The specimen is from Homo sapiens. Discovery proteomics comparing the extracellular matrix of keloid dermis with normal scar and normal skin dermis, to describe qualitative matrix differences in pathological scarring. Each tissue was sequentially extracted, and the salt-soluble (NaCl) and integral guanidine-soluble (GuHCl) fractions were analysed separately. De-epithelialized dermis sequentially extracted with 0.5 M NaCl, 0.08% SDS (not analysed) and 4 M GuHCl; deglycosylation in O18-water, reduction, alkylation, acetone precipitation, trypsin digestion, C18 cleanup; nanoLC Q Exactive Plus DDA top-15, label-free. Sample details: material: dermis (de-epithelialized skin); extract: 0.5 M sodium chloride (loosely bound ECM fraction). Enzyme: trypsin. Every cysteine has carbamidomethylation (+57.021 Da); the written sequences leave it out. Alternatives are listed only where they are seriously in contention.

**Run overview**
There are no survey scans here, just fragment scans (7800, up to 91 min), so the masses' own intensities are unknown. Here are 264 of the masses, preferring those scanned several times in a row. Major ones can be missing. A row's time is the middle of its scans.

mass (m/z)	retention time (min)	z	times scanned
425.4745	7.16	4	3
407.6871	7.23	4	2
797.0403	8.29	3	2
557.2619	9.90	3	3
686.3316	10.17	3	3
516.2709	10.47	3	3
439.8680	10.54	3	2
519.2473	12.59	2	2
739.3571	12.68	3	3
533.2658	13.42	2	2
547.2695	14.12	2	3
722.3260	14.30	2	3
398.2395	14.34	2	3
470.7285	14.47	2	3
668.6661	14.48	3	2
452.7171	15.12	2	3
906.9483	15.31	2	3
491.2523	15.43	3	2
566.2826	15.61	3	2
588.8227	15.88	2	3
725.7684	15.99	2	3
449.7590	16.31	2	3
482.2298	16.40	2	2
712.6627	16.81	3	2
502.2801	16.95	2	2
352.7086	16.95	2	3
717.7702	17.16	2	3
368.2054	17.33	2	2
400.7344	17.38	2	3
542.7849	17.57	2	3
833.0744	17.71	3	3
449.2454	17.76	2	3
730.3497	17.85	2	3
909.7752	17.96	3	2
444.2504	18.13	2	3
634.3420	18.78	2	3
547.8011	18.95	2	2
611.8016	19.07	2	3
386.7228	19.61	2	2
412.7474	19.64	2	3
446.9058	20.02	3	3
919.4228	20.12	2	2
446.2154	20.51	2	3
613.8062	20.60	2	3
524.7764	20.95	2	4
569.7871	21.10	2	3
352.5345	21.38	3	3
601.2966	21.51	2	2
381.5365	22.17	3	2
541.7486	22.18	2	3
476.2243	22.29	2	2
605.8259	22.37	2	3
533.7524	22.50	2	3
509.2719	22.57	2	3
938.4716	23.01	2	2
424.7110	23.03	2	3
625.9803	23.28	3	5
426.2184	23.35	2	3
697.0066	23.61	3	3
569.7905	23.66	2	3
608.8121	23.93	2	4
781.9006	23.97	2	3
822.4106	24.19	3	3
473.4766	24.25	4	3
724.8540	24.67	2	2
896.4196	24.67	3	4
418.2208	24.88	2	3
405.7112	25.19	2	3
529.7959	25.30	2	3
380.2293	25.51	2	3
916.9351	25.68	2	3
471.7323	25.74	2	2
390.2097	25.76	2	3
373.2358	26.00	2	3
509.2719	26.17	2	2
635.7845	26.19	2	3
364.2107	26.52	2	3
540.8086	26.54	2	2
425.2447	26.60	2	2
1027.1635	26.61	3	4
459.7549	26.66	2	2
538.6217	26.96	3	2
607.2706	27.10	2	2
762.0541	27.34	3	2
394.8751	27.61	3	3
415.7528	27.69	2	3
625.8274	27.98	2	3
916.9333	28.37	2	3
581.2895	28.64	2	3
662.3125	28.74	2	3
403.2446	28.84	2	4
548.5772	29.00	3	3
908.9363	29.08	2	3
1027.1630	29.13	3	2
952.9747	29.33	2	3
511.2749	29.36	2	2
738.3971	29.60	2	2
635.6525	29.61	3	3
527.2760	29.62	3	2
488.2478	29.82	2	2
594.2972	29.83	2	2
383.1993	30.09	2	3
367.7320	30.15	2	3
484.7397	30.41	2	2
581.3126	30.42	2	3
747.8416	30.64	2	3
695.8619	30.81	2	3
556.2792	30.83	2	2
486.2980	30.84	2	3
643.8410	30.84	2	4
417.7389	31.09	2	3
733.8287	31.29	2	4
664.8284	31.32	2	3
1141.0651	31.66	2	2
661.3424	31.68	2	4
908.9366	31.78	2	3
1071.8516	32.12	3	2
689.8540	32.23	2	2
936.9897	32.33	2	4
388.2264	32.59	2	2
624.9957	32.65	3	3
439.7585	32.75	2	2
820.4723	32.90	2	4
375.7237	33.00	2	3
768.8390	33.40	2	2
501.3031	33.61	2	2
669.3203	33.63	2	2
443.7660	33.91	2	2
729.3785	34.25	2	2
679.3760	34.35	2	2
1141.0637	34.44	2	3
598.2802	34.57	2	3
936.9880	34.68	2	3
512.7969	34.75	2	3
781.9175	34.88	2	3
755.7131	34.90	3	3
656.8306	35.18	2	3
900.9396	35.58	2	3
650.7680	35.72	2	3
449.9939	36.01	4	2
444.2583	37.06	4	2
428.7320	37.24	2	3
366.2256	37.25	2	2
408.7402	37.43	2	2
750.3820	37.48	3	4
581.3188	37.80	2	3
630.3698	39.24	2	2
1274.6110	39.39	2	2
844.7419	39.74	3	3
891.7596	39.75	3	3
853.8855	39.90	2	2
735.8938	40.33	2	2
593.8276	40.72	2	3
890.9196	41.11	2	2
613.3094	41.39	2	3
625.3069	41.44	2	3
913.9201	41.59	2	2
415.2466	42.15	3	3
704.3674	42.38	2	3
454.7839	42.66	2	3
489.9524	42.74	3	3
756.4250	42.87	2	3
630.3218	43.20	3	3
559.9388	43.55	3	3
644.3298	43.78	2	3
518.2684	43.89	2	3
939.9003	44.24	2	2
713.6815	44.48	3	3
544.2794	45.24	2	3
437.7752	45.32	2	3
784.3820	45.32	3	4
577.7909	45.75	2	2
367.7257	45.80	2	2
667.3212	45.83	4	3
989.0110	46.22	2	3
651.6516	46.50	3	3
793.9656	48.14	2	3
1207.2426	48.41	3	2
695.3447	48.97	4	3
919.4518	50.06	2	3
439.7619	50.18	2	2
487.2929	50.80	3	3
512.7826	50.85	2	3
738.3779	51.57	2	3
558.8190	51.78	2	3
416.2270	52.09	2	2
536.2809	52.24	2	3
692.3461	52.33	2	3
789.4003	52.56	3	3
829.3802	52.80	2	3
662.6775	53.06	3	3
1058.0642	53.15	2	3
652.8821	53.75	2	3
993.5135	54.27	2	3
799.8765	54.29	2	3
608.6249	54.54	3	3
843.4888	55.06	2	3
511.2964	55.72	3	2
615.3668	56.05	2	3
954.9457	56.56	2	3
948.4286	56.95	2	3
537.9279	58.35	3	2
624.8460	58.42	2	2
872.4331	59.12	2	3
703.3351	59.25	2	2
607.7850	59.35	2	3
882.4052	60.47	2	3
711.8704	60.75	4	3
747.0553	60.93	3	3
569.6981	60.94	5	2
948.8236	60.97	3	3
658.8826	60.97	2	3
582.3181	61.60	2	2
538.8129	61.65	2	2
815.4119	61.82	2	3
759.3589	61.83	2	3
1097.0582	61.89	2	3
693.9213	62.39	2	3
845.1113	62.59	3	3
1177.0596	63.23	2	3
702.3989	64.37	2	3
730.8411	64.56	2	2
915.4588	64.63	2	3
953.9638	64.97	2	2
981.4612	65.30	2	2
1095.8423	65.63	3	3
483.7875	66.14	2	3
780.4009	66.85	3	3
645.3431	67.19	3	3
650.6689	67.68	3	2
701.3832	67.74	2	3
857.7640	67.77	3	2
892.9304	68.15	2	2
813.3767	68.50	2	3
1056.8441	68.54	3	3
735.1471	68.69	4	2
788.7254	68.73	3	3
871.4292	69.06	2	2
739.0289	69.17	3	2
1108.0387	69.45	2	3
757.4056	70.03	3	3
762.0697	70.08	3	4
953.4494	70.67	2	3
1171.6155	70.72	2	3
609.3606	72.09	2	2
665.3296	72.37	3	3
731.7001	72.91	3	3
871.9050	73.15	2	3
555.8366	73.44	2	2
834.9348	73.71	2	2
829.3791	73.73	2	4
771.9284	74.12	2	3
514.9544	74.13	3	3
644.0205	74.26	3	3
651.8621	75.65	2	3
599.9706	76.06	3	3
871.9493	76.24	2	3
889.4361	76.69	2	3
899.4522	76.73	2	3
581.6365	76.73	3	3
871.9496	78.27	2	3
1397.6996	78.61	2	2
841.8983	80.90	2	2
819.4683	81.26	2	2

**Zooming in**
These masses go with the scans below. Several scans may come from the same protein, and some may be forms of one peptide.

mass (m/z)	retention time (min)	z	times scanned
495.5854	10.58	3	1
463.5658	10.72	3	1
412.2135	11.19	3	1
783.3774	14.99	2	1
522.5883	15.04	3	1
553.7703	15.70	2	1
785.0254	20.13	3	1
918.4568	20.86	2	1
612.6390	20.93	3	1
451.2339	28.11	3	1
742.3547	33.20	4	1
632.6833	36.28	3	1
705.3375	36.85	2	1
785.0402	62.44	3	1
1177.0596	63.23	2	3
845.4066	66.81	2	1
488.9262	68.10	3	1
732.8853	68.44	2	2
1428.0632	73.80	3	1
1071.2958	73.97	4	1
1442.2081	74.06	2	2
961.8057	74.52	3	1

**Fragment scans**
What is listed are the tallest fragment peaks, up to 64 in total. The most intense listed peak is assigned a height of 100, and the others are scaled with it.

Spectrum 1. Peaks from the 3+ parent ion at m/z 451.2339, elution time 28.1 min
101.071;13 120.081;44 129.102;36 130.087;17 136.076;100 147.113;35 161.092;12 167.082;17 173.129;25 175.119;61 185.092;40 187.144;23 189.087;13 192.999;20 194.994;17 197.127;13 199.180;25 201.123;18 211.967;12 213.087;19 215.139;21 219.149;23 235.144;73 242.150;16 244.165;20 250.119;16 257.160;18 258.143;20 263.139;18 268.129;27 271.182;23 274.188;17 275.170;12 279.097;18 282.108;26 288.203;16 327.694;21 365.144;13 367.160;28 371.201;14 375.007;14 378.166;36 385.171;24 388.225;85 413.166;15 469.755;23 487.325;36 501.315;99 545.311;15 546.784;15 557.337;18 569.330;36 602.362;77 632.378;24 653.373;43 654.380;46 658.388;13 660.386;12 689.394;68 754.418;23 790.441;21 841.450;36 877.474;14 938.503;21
What each peak is: 136.076 imm Y, 175.119 y1, 235.144 a2, 257.160 y2-NH3, 263.139 b2, 274.188 y2, 371.201 y3-NH3, 378.166 b3, 501.315 y4, 602.362 y5, 689.394 y6, 790.441 y7, 877.474 y8
Peptide matches: {"VYDPSTSTLNVR": "firm"}
Protein: Collagen alpha-1(XII) chain (COL12A1, Q99715)

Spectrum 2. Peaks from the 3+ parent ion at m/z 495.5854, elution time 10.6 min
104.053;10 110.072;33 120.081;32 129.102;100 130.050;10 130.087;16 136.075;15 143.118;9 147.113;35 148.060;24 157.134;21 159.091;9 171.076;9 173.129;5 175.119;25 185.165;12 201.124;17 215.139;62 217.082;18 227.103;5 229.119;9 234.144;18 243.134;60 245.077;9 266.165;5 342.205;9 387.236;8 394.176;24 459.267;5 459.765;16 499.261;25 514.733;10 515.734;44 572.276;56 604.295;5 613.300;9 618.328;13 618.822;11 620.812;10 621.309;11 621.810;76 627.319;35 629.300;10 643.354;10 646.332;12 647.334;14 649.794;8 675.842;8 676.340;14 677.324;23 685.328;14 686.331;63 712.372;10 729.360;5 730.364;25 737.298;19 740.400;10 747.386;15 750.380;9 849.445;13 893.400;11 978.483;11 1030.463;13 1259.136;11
What each peak is: 120.081 imm F, 129.102 y1-H2O, 130.087 y1-NH3, 136.075 imm Y, 147.113 y1, 201.124 internal EV-CO, 215.139 a2, 217.082 internal ES, 229.119 internal EV, 243.134 b2, 342.205 b3, 515.734 y8(2+), 572.276 y4, 613.300 y10-NH3(2+), 621.810 y10(2+), 677.324 y11-H2O(2+), 686.331 y11(2+), 1030.463 y8
Peptide matches: {"LEVIIEESYDFK": "fair"}
Protein: Sodium/calcium exchanger 2 (SLC8A2, Q9UPR5), if the peptide is right

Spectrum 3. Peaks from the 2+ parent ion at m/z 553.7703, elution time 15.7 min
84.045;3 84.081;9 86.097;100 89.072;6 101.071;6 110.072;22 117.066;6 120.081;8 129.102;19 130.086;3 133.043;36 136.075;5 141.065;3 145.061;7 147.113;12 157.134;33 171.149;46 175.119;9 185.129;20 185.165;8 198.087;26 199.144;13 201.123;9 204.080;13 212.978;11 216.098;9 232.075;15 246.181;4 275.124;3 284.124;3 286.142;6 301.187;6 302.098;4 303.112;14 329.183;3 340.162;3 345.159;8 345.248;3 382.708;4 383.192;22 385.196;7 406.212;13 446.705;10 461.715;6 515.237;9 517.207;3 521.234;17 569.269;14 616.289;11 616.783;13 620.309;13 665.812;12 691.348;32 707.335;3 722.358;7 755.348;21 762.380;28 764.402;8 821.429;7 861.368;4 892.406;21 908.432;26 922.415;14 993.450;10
What each peak is: 84.081 imm K-NH3, 86.097 imm L/I, 129.102 y1-H2O, 130.086 y1-NH3, 133.043 imm C(cam), 147.113 y1, 157.134 a2, 185.129 b2, 246.181 y2, 286.142 internal AVD, 303.112 internal ACA, 345.159 b3, 406.212 y3, 461.715 y8(2+), 521.234 y4, 620.309 y5, 691.348 y6, 762.380 y7, 861.368 b8, 922.415 y8, 993.450 y9
Peptide matches: {"IACAAVDCVK": "firm"}
Protein: Protein disulfide-isomerase A5 (PDIA5, Q14554)

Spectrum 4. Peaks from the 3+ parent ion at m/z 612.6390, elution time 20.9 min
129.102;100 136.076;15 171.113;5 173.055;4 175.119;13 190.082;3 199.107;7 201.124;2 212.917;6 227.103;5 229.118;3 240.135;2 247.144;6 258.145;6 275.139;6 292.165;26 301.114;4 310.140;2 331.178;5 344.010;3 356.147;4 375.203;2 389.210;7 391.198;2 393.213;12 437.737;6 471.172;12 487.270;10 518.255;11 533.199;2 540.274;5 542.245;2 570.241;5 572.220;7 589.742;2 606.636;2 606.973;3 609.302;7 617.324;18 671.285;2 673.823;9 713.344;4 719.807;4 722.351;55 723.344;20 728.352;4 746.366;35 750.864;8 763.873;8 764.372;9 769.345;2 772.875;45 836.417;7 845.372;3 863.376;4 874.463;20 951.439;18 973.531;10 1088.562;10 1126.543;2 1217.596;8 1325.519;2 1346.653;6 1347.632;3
What each peak is: 136.076 imm Y, 171.113 internal TP-CO, 175.119 y1, 199.107 internal TP, 201.124 internal EV-CO, 227.103 internal PE, 229.118 internal EV, 240.135 internal KE-H2O, 258.145 internal KE, 275.139 b2-NH3, 292.165 b2, 356.147 internal PEE, 375.203 b3-H2O, 389.210 y3, 393.213 b3, 437.737 y7(2+), 471.172 internal PEED, 487.270 y8(2+), 518.255 y4, 570.241 internal PEEDV, 606.636 prec-H2O(3+), 606.973 prec-H2O(3+) 13C, 609.302 y10(2+), 617.324 y5, 673.823 y11(2+), 713.344 y12-H2O(2+), 722.351 y12(2+), 728.352 y6-H2O, 746.366 y6, 763.873 y13-H2O(2+), 764.372 y13-H2O(2+) 13C, 772.875 y13(2+), 845.372 b7-H2O, 863.376 b7, 874.463 y7, 973.531 y8, 1088.562 y9, 1217.596 y10, 1346.653 y11
Peptide matches: {"YKTPEEDVKEVEVDR": "firm"}
Protein: Collagen alpha-1(XII) chain (COL12A1, Q99715)

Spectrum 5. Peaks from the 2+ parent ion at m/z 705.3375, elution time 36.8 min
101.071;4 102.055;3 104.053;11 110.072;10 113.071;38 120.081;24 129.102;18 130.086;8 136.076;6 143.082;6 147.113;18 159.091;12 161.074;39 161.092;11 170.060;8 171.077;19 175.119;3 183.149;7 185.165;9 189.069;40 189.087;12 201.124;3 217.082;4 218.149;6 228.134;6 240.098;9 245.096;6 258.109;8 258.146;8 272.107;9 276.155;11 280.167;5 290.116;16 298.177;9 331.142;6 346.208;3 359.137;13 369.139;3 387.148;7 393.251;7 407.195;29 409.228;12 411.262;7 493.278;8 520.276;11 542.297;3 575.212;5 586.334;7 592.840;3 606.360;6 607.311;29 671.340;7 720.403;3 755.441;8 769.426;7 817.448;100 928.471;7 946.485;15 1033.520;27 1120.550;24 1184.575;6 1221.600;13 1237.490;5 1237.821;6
What each peak is: 102.055 imm E, 104.053 imm M, 129.102 y1-H2O, 130.086 y1-NH3, 147.113 y1, 161.074 a2, 161.092 internal TS-CO, 171.077 internal TS-H2O, 189.069 b2, 189.087 internal TS, 201.124 internal IS, 217.082 internal SE, 258.146 y2-H2O, 272.107 b3-H2O, 276.155 y2, 280.167 internal PIS-H2O, 290.116 b3, 298.177 internal PIS, 359.137 b4-H2O, 407.195 y3, 409.228 y7(2+), 411.262 internal PISI, 520.276 y4, 542.297 internal PISIM, 575.212 b6-H2O, 607.311 y5, 671.340 internal PISIME, 817.448 y7, 928.471 y8-H2O, 946.485 y8, 1033.520 y9, 1120.550 y10, 1221.600 y11
Peptide matches: {"GMTSSEPISIMEK": "firm"}
Protein: Collagen alpha-1(XII) chain (COL12A1, Q99715)

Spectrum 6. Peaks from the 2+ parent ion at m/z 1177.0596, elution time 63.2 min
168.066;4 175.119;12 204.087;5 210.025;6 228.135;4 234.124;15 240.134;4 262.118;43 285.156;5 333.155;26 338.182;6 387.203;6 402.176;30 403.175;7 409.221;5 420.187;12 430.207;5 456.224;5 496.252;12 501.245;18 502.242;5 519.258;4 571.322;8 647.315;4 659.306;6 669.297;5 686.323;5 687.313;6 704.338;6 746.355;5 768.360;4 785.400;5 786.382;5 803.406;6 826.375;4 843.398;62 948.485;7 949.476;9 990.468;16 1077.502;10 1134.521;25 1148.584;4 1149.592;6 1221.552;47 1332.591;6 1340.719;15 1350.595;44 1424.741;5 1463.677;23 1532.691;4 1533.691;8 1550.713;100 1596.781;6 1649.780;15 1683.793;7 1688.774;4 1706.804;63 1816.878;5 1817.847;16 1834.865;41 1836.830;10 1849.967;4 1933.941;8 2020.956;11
What each peak is: 175.119 y1, 228.135 internal VQ, 234.124 a2, 262.118 b2, 285.156 internal VQG, 333.155 b3, 338.182 y2, 402.176 b4-H2O, 409.221 y3, 420.187 b4, 496.252 y4, 501.245 b5-H2O, 519.258 b5, 647.315 b6, 686.323 b7-H2O, 687.313 b7-NH3, 704.338 b7, 746.355 y6, 785.400 b8-H2O, 786.382 b8-NH3, 803.406 b8, 826.375 y7-NH3, 843.398 y7, 990.468 y8, 1077.502 y9, 1134.521 y10, 1221.552 y11, 1332.591 y12-H2O, 1350.595 y12, 1463.677 y13, 1532.691 y14-H2O, 1533.691 y14-NH3, 1550.713 y14, 1649.780 y15, 1706.804 y16, 1817.847 y17-NH3, 1834.865 y17, 1933.941 y18, 2020.956 y19
Peptide matches: {"NFASVQGVSLESGSFPSYSAYR": "firm"}
Protein: Collagen alpha-1(XII) chain (COL12A1, Q99715)

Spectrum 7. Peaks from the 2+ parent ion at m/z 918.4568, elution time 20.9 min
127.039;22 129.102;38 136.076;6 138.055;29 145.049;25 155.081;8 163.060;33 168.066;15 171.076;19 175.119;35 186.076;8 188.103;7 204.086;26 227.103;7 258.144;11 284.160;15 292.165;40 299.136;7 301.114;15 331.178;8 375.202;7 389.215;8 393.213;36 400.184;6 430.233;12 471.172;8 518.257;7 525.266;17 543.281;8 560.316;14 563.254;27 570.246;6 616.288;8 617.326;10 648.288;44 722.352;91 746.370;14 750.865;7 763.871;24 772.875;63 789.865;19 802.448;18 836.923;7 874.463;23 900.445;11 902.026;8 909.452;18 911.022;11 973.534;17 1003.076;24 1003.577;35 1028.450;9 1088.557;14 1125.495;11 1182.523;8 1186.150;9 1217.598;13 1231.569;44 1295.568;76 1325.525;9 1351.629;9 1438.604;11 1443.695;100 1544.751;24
The same neutral mass as scan 4, in a different charge state and at about the same time. Shared peaks include scan 4's y5, y6, y7, y8, y9, y10, y12(2+) and y13(2+).
What each peak is: 136.076 imm Y, 175.119 y1, 227.103 internal PE, 258.144 internal KE, 292.165 b2, 375.202 b3-H2O, 389.215 y3, 393.213 b3, 471.172 internal PEED, 518.257 y4, 617.326 y5, 722.352 y12(2+), 746.370 y6, 763.871 y13-H2O(2+), 772.875 y13(2+), 836.923 y14(2+), 874.463 y7, 909.452 prec-H2O(2+), 973.534 y8, 1088.557 y9, 1217.598 y10, 1443.695 y12, 1544.751 y13
Peptide matches: {"YKTPEEDVKEVEVDR": "firm"}
Protein: Collagen alpha-1(XII) chain (COL12A1, Q99715)

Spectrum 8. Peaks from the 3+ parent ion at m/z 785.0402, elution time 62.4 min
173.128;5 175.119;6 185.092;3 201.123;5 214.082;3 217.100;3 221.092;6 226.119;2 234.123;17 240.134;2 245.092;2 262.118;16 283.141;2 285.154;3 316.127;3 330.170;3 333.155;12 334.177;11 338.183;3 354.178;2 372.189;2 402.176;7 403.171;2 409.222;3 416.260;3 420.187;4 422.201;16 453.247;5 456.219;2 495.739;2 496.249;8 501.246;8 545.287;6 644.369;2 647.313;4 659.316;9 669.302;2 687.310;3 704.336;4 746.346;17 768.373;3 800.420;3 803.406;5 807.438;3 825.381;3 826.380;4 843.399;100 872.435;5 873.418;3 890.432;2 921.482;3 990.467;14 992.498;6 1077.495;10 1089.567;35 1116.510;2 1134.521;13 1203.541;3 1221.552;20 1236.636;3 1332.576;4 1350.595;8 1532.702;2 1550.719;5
Same neutral mass as scan 6, at another charge. Shared peaks include scan 6's y6, y7, y8, y9, y10, y11, y12 and y14.
What each peak is: 173.128 internal SL-CO, 175.119 y1, 185.092 internal PS, 201.123 internal SL, 234.123 a2, 245.092 b2-NH3, 262.118 b2, 285.154 internal VQG, 316.127 b3-NH3, 333.155 b3, 338.183 y2, 372.189 internal SVQG, 402.176 b4-H2O, 409.222 y3, 420.187 b4, 422.201 y7(2+), 495.739 y8(2+), 496.249 y4, 501.246 b5-H2O, 647.313 b6, 659.316 y5, 687.310 b7-NH3, 704.336 b7, 746.346 y6, 803.406 b8, 826.380 y7-NH3, 843.399 y7, 890.432 b9, 990.467 y8, 1077.495 y9, 1116.510 y10-H2O, 1134.521 y10, 1203.541 y11-H2O, 1221.552 y11, 1332.576 y12-H2O, 1350.595 y12, 1532.702 y14-H2O, 1550.719 y14
Peptide matches: {"NFASVQGVSLESGSFPSYSAYR": "firm"}
Protein: Collagen alpha-1(XII) chain (COL12A1, Q99715)

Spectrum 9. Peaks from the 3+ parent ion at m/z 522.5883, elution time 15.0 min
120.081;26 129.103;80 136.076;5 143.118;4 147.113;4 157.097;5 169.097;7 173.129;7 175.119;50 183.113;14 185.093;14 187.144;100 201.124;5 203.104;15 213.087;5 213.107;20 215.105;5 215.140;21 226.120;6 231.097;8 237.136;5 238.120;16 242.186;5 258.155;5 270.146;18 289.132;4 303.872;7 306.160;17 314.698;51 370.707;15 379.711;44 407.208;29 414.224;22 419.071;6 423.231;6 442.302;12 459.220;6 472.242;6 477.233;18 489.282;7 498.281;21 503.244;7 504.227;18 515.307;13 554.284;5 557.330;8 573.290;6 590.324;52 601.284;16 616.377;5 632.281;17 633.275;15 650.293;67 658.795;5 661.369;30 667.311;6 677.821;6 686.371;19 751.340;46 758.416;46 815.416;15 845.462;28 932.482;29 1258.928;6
What each peak is: 175.119 y1, 187.144 a2, 215.140 b2, 289.132 y2-NH3, 306.160 y2, 407.208 y3, 442.302 b4, 472.242 internal KVDE, 503.244 y4-H2O, 504.227 y4-NH3, 557.330 b5, 632.281 y5-H2O, 650.293 y5, 667.311 y11-H2O(2+), 686.371 b6, 751.340 y6, 815.416 b7
Peptide matches: {"TLKVDEETENTMR": "firm"}
Protein: Collagen alpha-1(XII) chain (COL12A1, Q99715)
Probable second peptide in the scan: LSSPATLNSR (2+), giving 201.124 b2, 489.282 y4, 590.324 y5, 758.416 y7, 932.482 y9

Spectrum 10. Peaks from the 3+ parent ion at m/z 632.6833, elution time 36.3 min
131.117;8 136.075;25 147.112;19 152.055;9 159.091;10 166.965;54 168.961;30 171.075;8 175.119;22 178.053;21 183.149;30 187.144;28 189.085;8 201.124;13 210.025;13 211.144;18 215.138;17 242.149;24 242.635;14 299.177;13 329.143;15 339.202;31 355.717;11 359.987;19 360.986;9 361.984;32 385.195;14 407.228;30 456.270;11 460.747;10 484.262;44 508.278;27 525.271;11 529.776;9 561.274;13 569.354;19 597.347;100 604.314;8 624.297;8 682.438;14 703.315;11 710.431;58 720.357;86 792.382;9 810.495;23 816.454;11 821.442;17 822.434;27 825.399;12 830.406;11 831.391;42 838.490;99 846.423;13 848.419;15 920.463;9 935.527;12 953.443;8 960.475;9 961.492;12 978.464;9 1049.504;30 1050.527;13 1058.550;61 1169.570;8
What each peak is: 136.075 imm Y, 147.112 y1, 183.149 internal PL-CO, 211.144 internal PL, 242.149 internal LQ, 242.635 b4(2+), 299.177 b5(2+), 339.202 internal LQP, 355.717 b6(2+), 385.195 b3, 407.228 y3, 456.270 a4, 484.262 b4, 508.278 y4, 529.776 y9(2+), 569.354 a5, 597.347 b5, 682.438 a6, 710.431 b6, 720.357 y6, 810.495 a7, 830.406 y7-H2O, 831.391 y7-NH3, 838.490 b7, 848.419 y7, 961.492 y8, 1058.550 y9
Peptide matches: {"RNNVILQPLQPDTPYK": "firm"}
Protein: Collagen alpha-1(XII) chain (COL12A1, Q99715)

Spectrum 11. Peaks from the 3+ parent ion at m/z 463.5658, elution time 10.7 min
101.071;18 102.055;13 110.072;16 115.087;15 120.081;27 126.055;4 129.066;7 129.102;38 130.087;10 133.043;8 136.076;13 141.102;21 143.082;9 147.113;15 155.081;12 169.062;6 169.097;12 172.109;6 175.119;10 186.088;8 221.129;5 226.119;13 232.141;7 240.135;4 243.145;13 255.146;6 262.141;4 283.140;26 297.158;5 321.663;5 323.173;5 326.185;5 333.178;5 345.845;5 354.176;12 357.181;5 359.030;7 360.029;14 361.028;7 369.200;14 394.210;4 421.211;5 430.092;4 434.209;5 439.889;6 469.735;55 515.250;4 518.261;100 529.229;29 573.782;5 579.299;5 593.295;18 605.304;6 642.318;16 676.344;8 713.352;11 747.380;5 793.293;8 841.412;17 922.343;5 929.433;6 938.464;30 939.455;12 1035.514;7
What each peak is: 101.071 imm Q, 110.072 imm H, 115.087 internal AA-CO, 129.066 internal GA, 133.043 imm C(cam), 141.102 a2, 143.082 internal AA, 155.081 internal PG, 169.097 b2, 175.119 y1, 186.088 internal GQ, 226.119 b3, 232.141 y2, 283.140 internal PGQ, 297.158 internal PGAA, 321.663 y5(2+), 323.173 internal QPP, 326.185 a4, 354.176 b4, 357.181 y6(2+), 369.200 y3, 394.210 internal PPGAA, 421.211 y8(2+), 434.209 b5-NH3, 439.889 y13(3+), 469.735 y9(2+), 518.261 y10(2+), 529.229 y4, 573.782 y11-NH3(2+), 605.304 b7, 642.318 y5, 676.344 b8, 713.352 y6, 747.380 b9, 841.412 y8, 938.464 y9, 1035.514 y10
Peptide matches: {"APGQPPGAALCHGR": "firm"}
Protein: Integrin beta-like protein 1 (ITGBL1, O95965)

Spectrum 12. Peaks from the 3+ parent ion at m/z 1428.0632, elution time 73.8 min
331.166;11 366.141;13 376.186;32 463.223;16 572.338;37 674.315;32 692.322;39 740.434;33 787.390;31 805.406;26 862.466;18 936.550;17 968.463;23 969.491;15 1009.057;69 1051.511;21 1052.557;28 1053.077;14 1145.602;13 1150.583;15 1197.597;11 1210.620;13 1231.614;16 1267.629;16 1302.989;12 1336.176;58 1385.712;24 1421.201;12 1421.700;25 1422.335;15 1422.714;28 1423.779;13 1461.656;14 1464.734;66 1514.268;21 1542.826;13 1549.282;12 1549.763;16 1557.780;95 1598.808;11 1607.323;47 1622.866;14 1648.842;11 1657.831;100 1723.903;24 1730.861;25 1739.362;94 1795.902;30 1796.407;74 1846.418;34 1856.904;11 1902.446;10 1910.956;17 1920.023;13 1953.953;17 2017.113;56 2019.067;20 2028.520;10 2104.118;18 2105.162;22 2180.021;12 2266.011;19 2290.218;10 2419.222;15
What each peak is: 376.186 b3, 463.223 b4, 572.338 y5, 674.315 b6-H2O, 692.322 b6, 740.434 y7, 787.390 b7-H2O, 805.406 b7, 862.466 y16(2+), 936.550 y9, 968.463 b8, 1009.057 y19(2+), 1051.511 b9-H2O, 1052.557 y20(2+), 1145.602 y22(2+), 1150.583 b10-H2O, 1267.629 y24(2+), 1302.989 y37(3+), 1336.176 y25(2+), 1385.712 y26(2+), 1421.201 y27(2+), 1421.700 b27-NH3(2+), 1423.779 y13, 1464.734 y28(2+), 1514.268 y29(2+), 1549.282 y30-NH3(2+), 1557.780 y30(2+), 1598.808 y31-NH3(2+), 1607.323 y31(2+), 1622.866 y15, 1648.842 y32-H2O(2+), 1657.831 y32(2+), 1723.903 y16, 1730.861 b16-H2O, 1739.362 y33(2+), 1795.902 y34(2+), 1796.407 y34(2+) 13C, 1846.418 y35(2+), 1920.023 y18, 1953.953 y37(2+), 2017.113 y19, 2104.118 y20, 2266.011 b21, 2290.218 y22, 2419.222 y23
Peptide matches: {"DLFSQTLYTVSVSAVHDEGESPPVTAQETTRPVPAPTNLK": "good"}
Protein: Collagen alpha-1(XII) chain (COL12A1, Q99715)

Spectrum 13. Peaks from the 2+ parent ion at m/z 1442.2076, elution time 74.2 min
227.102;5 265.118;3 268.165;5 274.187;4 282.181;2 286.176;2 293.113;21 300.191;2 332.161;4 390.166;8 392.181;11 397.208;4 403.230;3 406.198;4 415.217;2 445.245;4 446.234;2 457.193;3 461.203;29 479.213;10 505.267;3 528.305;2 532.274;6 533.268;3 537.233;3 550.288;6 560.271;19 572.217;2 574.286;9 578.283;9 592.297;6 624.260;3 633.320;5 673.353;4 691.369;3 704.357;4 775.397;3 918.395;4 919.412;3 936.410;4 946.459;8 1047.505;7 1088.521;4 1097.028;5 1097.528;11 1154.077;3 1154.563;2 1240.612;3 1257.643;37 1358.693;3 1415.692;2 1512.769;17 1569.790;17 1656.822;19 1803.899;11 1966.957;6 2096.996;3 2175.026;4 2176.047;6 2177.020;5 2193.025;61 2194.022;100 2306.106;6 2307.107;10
What each peak is: 227.102 internal PE, 265.118 a2, 268.165 internal VSV-H2O, 274.187 y2, 282.181 internal SVI-H2O, 286.176 internal VSV, 293.113 b2, 300.191 internal SVI, 390.166 internal PEY, 392.181 b3, 403.230 y3, 415.217 internal EVSV, 461.203 b4-H2O, 479.213 b4, 532.274 y4, 537.233 internal PEYF, 550.288 a5, 560.271 b5-H2O, 578.283 b5, 633.320 y5, 673.353 b6-H2O, 691.369 b6, 704.357 y6, 775.397 y7, 946.459 y9, 1047.505 y10, 1088.521 y21-NH3(2+), 1097.028 y21(2+), 1097.528 y21(2+) 13C, 1240.612 y12-NH3, 1257.643 y12, 1358.693 y13, 1512.769 y15, 1569.790 y16, 1656.822 y17, 1803.899 y18, 1966.957 y19, 2175.026 y21-H2O, 2176.047 y21-H2O 13C, 2193.025 y21, 2194.022 y21 13C, 2306.106 y22, 2307.107 y22 13C
Peptide matches: {"YEVSVIPEYFSGPGTPLTGNAATEEVR": "firm"}
Protein: Collagen alpha-1(XII) chain (COL12A1, Q99715)

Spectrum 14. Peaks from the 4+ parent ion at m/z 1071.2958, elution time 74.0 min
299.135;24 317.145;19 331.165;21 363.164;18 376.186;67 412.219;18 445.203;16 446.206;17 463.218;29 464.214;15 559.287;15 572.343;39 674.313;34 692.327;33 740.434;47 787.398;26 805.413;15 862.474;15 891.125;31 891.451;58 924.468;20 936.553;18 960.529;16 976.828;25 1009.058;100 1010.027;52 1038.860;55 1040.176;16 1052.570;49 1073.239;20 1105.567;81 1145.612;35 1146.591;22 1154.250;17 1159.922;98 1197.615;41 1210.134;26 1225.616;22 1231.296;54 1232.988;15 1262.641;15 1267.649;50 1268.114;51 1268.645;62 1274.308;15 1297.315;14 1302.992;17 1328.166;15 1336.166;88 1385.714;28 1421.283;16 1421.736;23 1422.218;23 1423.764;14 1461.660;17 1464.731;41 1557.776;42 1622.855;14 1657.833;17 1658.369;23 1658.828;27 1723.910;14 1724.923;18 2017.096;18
Same neutral mass as scan 12, in a different charge state and at about the same time. The peaks in common include that scan's y22(2+), y24(2+), y25(2+), y26(2+), y28(2+), y30(2+), y32(2+) and y37(3+).
What each peak is: 299.135 internal SQT-H2O, 317.145 internal SQT, 363.164 internal FSQ, 376.186 b3, 445.203 b4-H2O, 463.218 b4, 464.214 internal FSQT, 572.343 y5, 674.313 b6-H2O, 692.327 b6, 740.434 y7, 787.398 b7-H2O, 805.413 b7, 862.474 y16(2+), 891.125 y25(3+), 936.553 y9, 960.529 y18(2+), 976.828 y28(3+), 1009.058 y19(2+), 1038.860 y30(3+), 1052.570 y20(2+), 1105.567 y32(3+), 1145.612 y22(2+), 1159.922 y33(3+), 1197.615 y34(3+), 1210.134 y23(2+), 1231.296 y35(3+), 1267.649 y24(2+), 1302.992 y37(3+), 1336.166 y25(2+), 1385.714 y26(2+), 1423.764 y13, 1464.731 y28(2+), 1557.776 y30(2+), 1622.855 y15, 1657.833 y32(2+), 1723.910 y16, 1724.923 y16 13C, 2017.096 y19
Peptide matches: {"DLFSQTLYTVSVSAVHDEGESPPVTAQETTRPVPAPTNLK": "firm"}
Protein: Collagen alpha-1(XII) chain (COL12A1, Q99715)

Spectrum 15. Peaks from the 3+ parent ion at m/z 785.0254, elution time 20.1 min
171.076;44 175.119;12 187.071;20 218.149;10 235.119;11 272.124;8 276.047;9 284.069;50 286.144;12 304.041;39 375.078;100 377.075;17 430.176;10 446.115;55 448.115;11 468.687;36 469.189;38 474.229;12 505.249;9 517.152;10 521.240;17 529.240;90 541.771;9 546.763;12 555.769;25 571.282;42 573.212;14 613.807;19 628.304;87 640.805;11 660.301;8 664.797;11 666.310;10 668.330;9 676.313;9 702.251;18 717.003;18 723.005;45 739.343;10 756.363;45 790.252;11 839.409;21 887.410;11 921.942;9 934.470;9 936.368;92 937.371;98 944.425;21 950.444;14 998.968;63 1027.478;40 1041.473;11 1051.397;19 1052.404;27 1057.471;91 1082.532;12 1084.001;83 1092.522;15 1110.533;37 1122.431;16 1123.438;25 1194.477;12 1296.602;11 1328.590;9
What each peak is: 175.119 y1, 187.071 b2, 272.124 a3, 286.144 y5(2+), 430.176 internal P(ox)GMQ, 474.229 y4, 521.240 b11(2+), 529.240 y10(2+), 571.282 y5, 628.304 y6, 723.005 y22(3+), 739.343 y7-NH3, 756.363 y7, 887.410 y8, 944.425 y9, 950.444 y19(2+), 998.968 y20(2+), 1027.478 y21(2+), 1041.473 b11, 1057.471 y10, 1084.001 y22(2+), 1296.602 b14
Peptide matches: {"GEP(ox)GPGGRP(ox)GFPGTP(ox)GMQGPP(ox)GER": "fair", "GEP(ox)GPGGRPGFP(ox)GTP(ox)GMQGPP(ox)GER": "speculative"}
Positional isomers that this scan does not fully resolve.
Protein: Collagen alpha-1(XII) chain (COL12A1, Q99715), if the peptide is right

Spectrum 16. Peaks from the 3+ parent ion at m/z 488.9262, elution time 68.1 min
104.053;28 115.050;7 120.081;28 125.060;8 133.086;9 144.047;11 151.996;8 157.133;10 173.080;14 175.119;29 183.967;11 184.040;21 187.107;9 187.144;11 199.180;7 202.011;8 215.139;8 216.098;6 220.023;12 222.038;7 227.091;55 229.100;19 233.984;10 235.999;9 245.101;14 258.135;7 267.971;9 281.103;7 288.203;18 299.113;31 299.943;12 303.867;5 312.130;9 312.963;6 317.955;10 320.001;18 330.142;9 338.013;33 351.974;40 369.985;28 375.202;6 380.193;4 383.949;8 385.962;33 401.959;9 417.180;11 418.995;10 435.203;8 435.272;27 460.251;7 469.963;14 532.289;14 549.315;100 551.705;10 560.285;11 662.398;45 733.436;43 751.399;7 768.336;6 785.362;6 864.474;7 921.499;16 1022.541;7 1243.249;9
What each peak is: 104.053 imm M, 115.050 b2, 120.081 imm F, 175.119 y1, 288.203 y2, 312.130 b4-H2O, 330.142 b4, 375.202 internal LNF, 435.272 y3, 532.289 y4-NH3, 549.315 y4, 662.398 y5, 733.436 y6, 785.362 b9-H2O, 864.474 y7, 921.499 y8, 1022.541 y9
Peptide matches: {"GGNTLTGMALNFIR": "firm"}
Protein: Collagen alpha-1(XII) chain (COL12A1, Q99715)

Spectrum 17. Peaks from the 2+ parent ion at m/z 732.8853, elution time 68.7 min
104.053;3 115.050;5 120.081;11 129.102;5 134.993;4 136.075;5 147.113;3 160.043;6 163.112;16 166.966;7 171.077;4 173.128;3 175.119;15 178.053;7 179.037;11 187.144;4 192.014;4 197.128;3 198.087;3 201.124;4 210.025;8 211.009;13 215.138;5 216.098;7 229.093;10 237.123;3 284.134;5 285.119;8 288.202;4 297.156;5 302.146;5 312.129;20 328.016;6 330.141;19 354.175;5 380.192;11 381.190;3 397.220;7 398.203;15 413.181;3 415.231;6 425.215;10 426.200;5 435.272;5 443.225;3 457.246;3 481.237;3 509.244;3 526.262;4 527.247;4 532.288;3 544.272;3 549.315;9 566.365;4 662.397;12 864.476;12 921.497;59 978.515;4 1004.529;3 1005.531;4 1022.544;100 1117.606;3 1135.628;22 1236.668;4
The same neutral mass as scan 16, at another charge. The peaks in common include scan 16's y1, y2, y3, y4, y5, y7, y8 and y9.
What each peak is: 104.053 imm M, 115.050 b2, 120.081 imm F, 175.119 y1, 187.144 internal TL-CO, 197.128 internal TL-H2O, 198.087 internal NT-H2O, 215.138 internal TL, 216.098 internal NT, 229.093 b3, 288.202 y2, 302.146 a4, 312.129 b4-H2O, 330.141 b4, 415.231 a5, 425.215 b5-H2O, 426.200 b5-NH3, 435.272 y3, 443.225 b5, 526.262 b6-H2O, 527.247 b6-NH3, 532.288 y4-NH3, 544.272 b6, 549.315 y4, 662.397 y5, 864.476 y7, 921.497 y8, 1004.529 y9-H2O, 1022.544 y9, 1135.628 y10, 1236.668 y11
Peptide matches: {"GGNTLTGMALNFIR": "firm"}
Protein: Collagen alpha-1(XII) chain (COL12A1, Q99715)

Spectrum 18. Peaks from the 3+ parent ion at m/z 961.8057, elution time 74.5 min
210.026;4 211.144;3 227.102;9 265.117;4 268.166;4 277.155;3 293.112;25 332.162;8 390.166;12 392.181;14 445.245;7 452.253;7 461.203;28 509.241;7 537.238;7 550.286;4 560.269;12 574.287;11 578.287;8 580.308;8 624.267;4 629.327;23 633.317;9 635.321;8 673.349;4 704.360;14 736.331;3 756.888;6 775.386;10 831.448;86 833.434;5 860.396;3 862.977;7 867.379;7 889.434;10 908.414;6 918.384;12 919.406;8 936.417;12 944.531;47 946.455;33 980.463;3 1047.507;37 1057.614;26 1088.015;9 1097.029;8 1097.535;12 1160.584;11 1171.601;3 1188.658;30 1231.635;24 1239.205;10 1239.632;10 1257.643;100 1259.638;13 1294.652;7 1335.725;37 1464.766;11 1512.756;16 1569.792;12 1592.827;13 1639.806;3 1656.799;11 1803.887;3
Same neutral mass as scan 13, in a different charge state and at about the same time. The peaks in common include that scan's y9, y10, y12, y15, y16, y17, y18 and y21(2+).
What each peak is: 211.144 internal IP, 227.102 internal PE, 265.117 a2, 293.112 b2, 390.166 internal PEY, 392.181 b3, 461.203 b4-H2O, 550.286 a5, 560.269 b5-H2O, 578.287 b5, 624.267 internal PEYFS, 629.327 y12(2+), 633.317 y5, 673.349 b6-H2O, 704.360 y6, 756.888 y15(2+), 775.386 y7, 889.434 y8, 946.455 y9, 1047.507 y10, 1088.015 y21-H2O(2+), 1097.029 y21(2+), 1097.535 y21(2+) 13C, 1160.584 y11, 1239.632 y12-H2O, 1257.643 y12, 1512.756 y15, 1569.792 y16, 1639.806 y17-NH3, 1656.799 y17, 1803.887 y18
Peptide matches: {"YEVSVIPEYFSGPGTPLTGNAATEEVR": "firm"}
Protein: Collagen alpha-1(XII) chain (COL12A1, Q99715)

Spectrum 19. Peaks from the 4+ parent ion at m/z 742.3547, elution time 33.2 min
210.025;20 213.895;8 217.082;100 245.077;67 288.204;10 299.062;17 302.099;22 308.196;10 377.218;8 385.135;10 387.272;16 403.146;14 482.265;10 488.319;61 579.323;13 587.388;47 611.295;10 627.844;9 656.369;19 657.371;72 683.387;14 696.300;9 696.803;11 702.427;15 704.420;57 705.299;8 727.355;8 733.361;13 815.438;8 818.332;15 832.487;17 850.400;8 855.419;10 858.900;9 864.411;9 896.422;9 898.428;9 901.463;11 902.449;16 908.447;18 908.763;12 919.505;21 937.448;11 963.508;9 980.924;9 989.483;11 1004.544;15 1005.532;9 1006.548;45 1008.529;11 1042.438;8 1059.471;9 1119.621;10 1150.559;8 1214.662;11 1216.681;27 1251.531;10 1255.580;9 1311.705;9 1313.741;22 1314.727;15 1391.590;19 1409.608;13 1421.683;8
What each peak is: 217.082 a2, 245.077 b2, 288.204 y2, 302.099 b3, 308.196 internal PPI, 385.135 b4-H2O, 387.272 y3, 403.146 b4, 488.319 y4, 587.388 y5, 656.369 y12(2+), 702.427 y6, 818.332 b15-H2O(2+), 980.924 b18(2+), 1004.544 y9, 1214.662 y11, 1311.705 y12
Peptide matches: {"DEGTYTCALHHSGHSPPISSQN(deam)VTVLR selected as M+2": "good"}
Protein: Thy-1 membrane glycoprotein (THY1, P04216)

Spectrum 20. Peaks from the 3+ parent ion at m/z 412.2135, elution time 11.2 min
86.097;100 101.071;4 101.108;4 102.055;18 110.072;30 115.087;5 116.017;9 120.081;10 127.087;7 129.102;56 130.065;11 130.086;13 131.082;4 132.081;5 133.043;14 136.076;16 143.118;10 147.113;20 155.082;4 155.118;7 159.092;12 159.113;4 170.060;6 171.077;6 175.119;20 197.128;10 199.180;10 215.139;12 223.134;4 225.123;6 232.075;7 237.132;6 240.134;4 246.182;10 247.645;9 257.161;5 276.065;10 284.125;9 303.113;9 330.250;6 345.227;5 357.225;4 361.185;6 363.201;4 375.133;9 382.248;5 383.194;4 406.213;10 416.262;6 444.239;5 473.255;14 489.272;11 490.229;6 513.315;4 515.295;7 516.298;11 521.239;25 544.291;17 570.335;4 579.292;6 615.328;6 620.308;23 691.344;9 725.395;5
Against scan 3, this peptide measures about 128.09 Da heavier. Recurring here: that scan's y1, y2, y3, y4, y5 and y6. Moved by the same mass: scan 3's b3 to 473.255 (b4 here).
What each peak is: 86.097 imm L/I, 101.108 a1, 129.102 y1-H2O, 130.086 y1-NH3, 133.043 imm C(cam), 147.113 y1, 237.132 b4(2+), 246.182 y2, 303.113 internal ACA, 375.133 internal VDC, 406.213 y3, 473.255 b4, 516.298 a5, 521.239 y4, 544.291 b5, 615.328 b6, 620.308 y5, 691.344 y6
Peptide matches: {"KIACAAVDCVK": "firm"}
Protein: Protein disulfide-isomerase A5 (PDIA5, Q14554)

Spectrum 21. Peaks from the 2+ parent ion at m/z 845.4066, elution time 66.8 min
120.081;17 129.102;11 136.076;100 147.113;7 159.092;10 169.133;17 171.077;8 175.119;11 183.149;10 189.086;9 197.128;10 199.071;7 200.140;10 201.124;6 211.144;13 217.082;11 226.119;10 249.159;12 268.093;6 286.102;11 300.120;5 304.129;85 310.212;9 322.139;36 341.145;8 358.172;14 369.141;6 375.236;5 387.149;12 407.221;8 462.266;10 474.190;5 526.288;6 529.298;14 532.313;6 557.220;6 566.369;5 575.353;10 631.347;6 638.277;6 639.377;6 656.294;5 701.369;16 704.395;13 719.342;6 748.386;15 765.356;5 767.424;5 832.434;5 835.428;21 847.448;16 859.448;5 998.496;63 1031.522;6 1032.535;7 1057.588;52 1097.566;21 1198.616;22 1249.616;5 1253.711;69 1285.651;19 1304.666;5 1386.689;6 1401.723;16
What each peak is: 136.076 imm Y, 175.119 y1, 189.086 a2, 199.071 b2-H2O, 217.082 b2, 286.102 b3-H2O, 375.236 y3, 387.149 b4-H2O, 462.266 y4, 474.190 b5-H2O, 575.353 y5, 704.395 y6, 835.428 y7, 998.496 y8, 1097.566 y9, 1198.616 y10, 1285.651 y11, 1386.689 y12
Peptide matches: {"DTSTSTVYMELSSLR": "firm"}
Protein: Immunoglobulin heavy variable 1-46 (IGHV1-46, P01743)

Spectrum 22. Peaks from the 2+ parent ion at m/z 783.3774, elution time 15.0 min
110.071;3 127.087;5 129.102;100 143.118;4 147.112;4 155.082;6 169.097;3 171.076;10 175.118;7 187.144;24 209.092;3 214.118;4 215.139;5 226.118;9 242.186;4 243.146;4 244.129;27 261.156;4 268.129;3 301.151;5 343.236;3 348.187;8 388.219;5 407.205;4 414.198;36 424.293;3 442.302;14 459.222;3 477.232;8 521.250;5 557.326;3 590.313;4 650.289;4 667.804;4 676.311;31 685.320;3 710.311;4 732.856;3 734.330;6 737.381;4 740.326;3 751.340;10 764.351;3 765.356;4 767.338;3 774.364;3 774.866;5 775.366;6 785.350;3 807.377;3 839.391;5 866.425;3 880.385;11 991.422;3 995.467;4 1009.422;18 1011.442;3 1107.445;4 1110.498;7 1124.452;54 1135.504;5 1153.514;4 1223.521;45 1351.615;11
The same neutral mass as scan 9, in a different charge state and at about the same time. Recurring here: that scan's b2, b4, b5, y1, y3, y5 and y6.
What each peak is: 175.118 y1, 187.144 a2, 215.139 b2, 242.186 internal LK, 343.236 b3, 407.205 y3, 424.293 b4-H2O, 442.302 b4, 521.250 y4, 557.326 b5, 650.289 y5, 667.804 y11-NH3(2+), 676.311 y11(2+), 732.856 y12(2+), 751.340 y6, 774.364 prec-H2O(2+), 774.866 prec-NH3(2+), 775.366 prec-NH3(2+) 13C, 880.385 y7, 991.422 y8-H2O, 1009.422 y8, 1124.452 y9, 1223.521 y10, 1351.615 y11
Peptide matches: {"TLKVDEETENTMR": "firm"}
Protein: Collagen alpha-1(XII) chain (COL12A1, Q99715)

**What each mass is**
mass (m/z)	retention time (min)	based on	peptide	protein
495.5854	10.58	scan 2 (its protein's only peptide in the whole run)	LEVIIEESYDFK (uncertain)	SLC8A2, if the peptide is right (rests on one peptide)
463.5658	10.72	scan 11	APGQPPGAALCHGR	ITGBL1
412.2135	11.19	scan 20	KIACAAVDCVK	PDIA5
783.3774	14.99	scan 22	TLKVDEETENTMR	COL12A1
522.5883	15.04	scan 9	TLKVDEETENTMR	COL12A1
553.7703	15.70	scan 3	IACAAVDCVK	PDIA5
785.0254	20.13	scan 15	GEP(ox)GPGGRP(ox)GFPGTP(ox)GMQGPP(ox)GER (uncertain)	COL12A1, if the peptide is right
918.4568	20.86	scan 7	YKTPEEDVKEVEVDR	COL12A1
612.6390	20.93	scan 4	YKTPEEDVKEVEVDR	COL12A1
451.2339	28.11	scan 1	VYDPSTSTLNVR	COL12A1
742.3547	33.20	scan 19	DEGTYTCALHHSGHSPPISSQN(deam)VTVLR selected as M+2	THY1
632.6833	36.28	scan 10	RNNVILQPLQPDTPYK	COL12A1
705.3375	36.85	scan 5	GMTSSEPISIMEK	COL12A1
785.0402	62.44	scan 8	NFASVQGVSLESGSFPSYSAYR	COL12A1
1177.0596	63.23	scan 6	NFASVQGVSLESGSFPSYSAYR	COL12A1
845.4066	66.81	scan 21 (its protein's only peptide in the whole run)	DTSTSTVYMELSSLR	IGHV1-46 (rests on one peptide)
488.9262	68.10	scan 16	GGNTLTGMALNFIR	COL12A1
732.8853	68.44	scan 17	GGNTLTGMALNFIR	COL12A1
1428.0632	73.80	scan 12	DLFSQTLYTVSVSAVHDEGESPPVTAQETTRPVPAPTNLK	COL12A1
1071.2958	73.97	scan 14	DLFSQTLYTVSVSAVHDEGESPPVTAQETTRPVPAPTNLK	COL12A1
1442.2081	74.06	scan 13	YEVSVIPEYFSGPGTPLTGNAATEEVR	COL12A1
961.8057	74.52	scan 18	YEVSVIPEYFSGPGTPLTGNAATEEVR	COL12A1

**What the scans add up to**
- Scans 1, 4, 5, 6, 7, 8, 9, 10, 12, 13, 14, 16, 17, 18 and 22: 9 peptides of Collagen alpha-1(XII) chain (COL12A1, Q99715). These scans cover residues 409-421, 788-814, 1001-1013, 1273-1286, 1600-1614, 1623-1662, 1852-1863, 2077-2092 and 2533-2554 of its 3063 residues. Scan 15 may belong here too.
- Scans 3 and 20: 2 peptides of Protein disulfide-isomerase A5 (PDIA5, Q14554). These scans cover residues 448-458 of its 519 residues.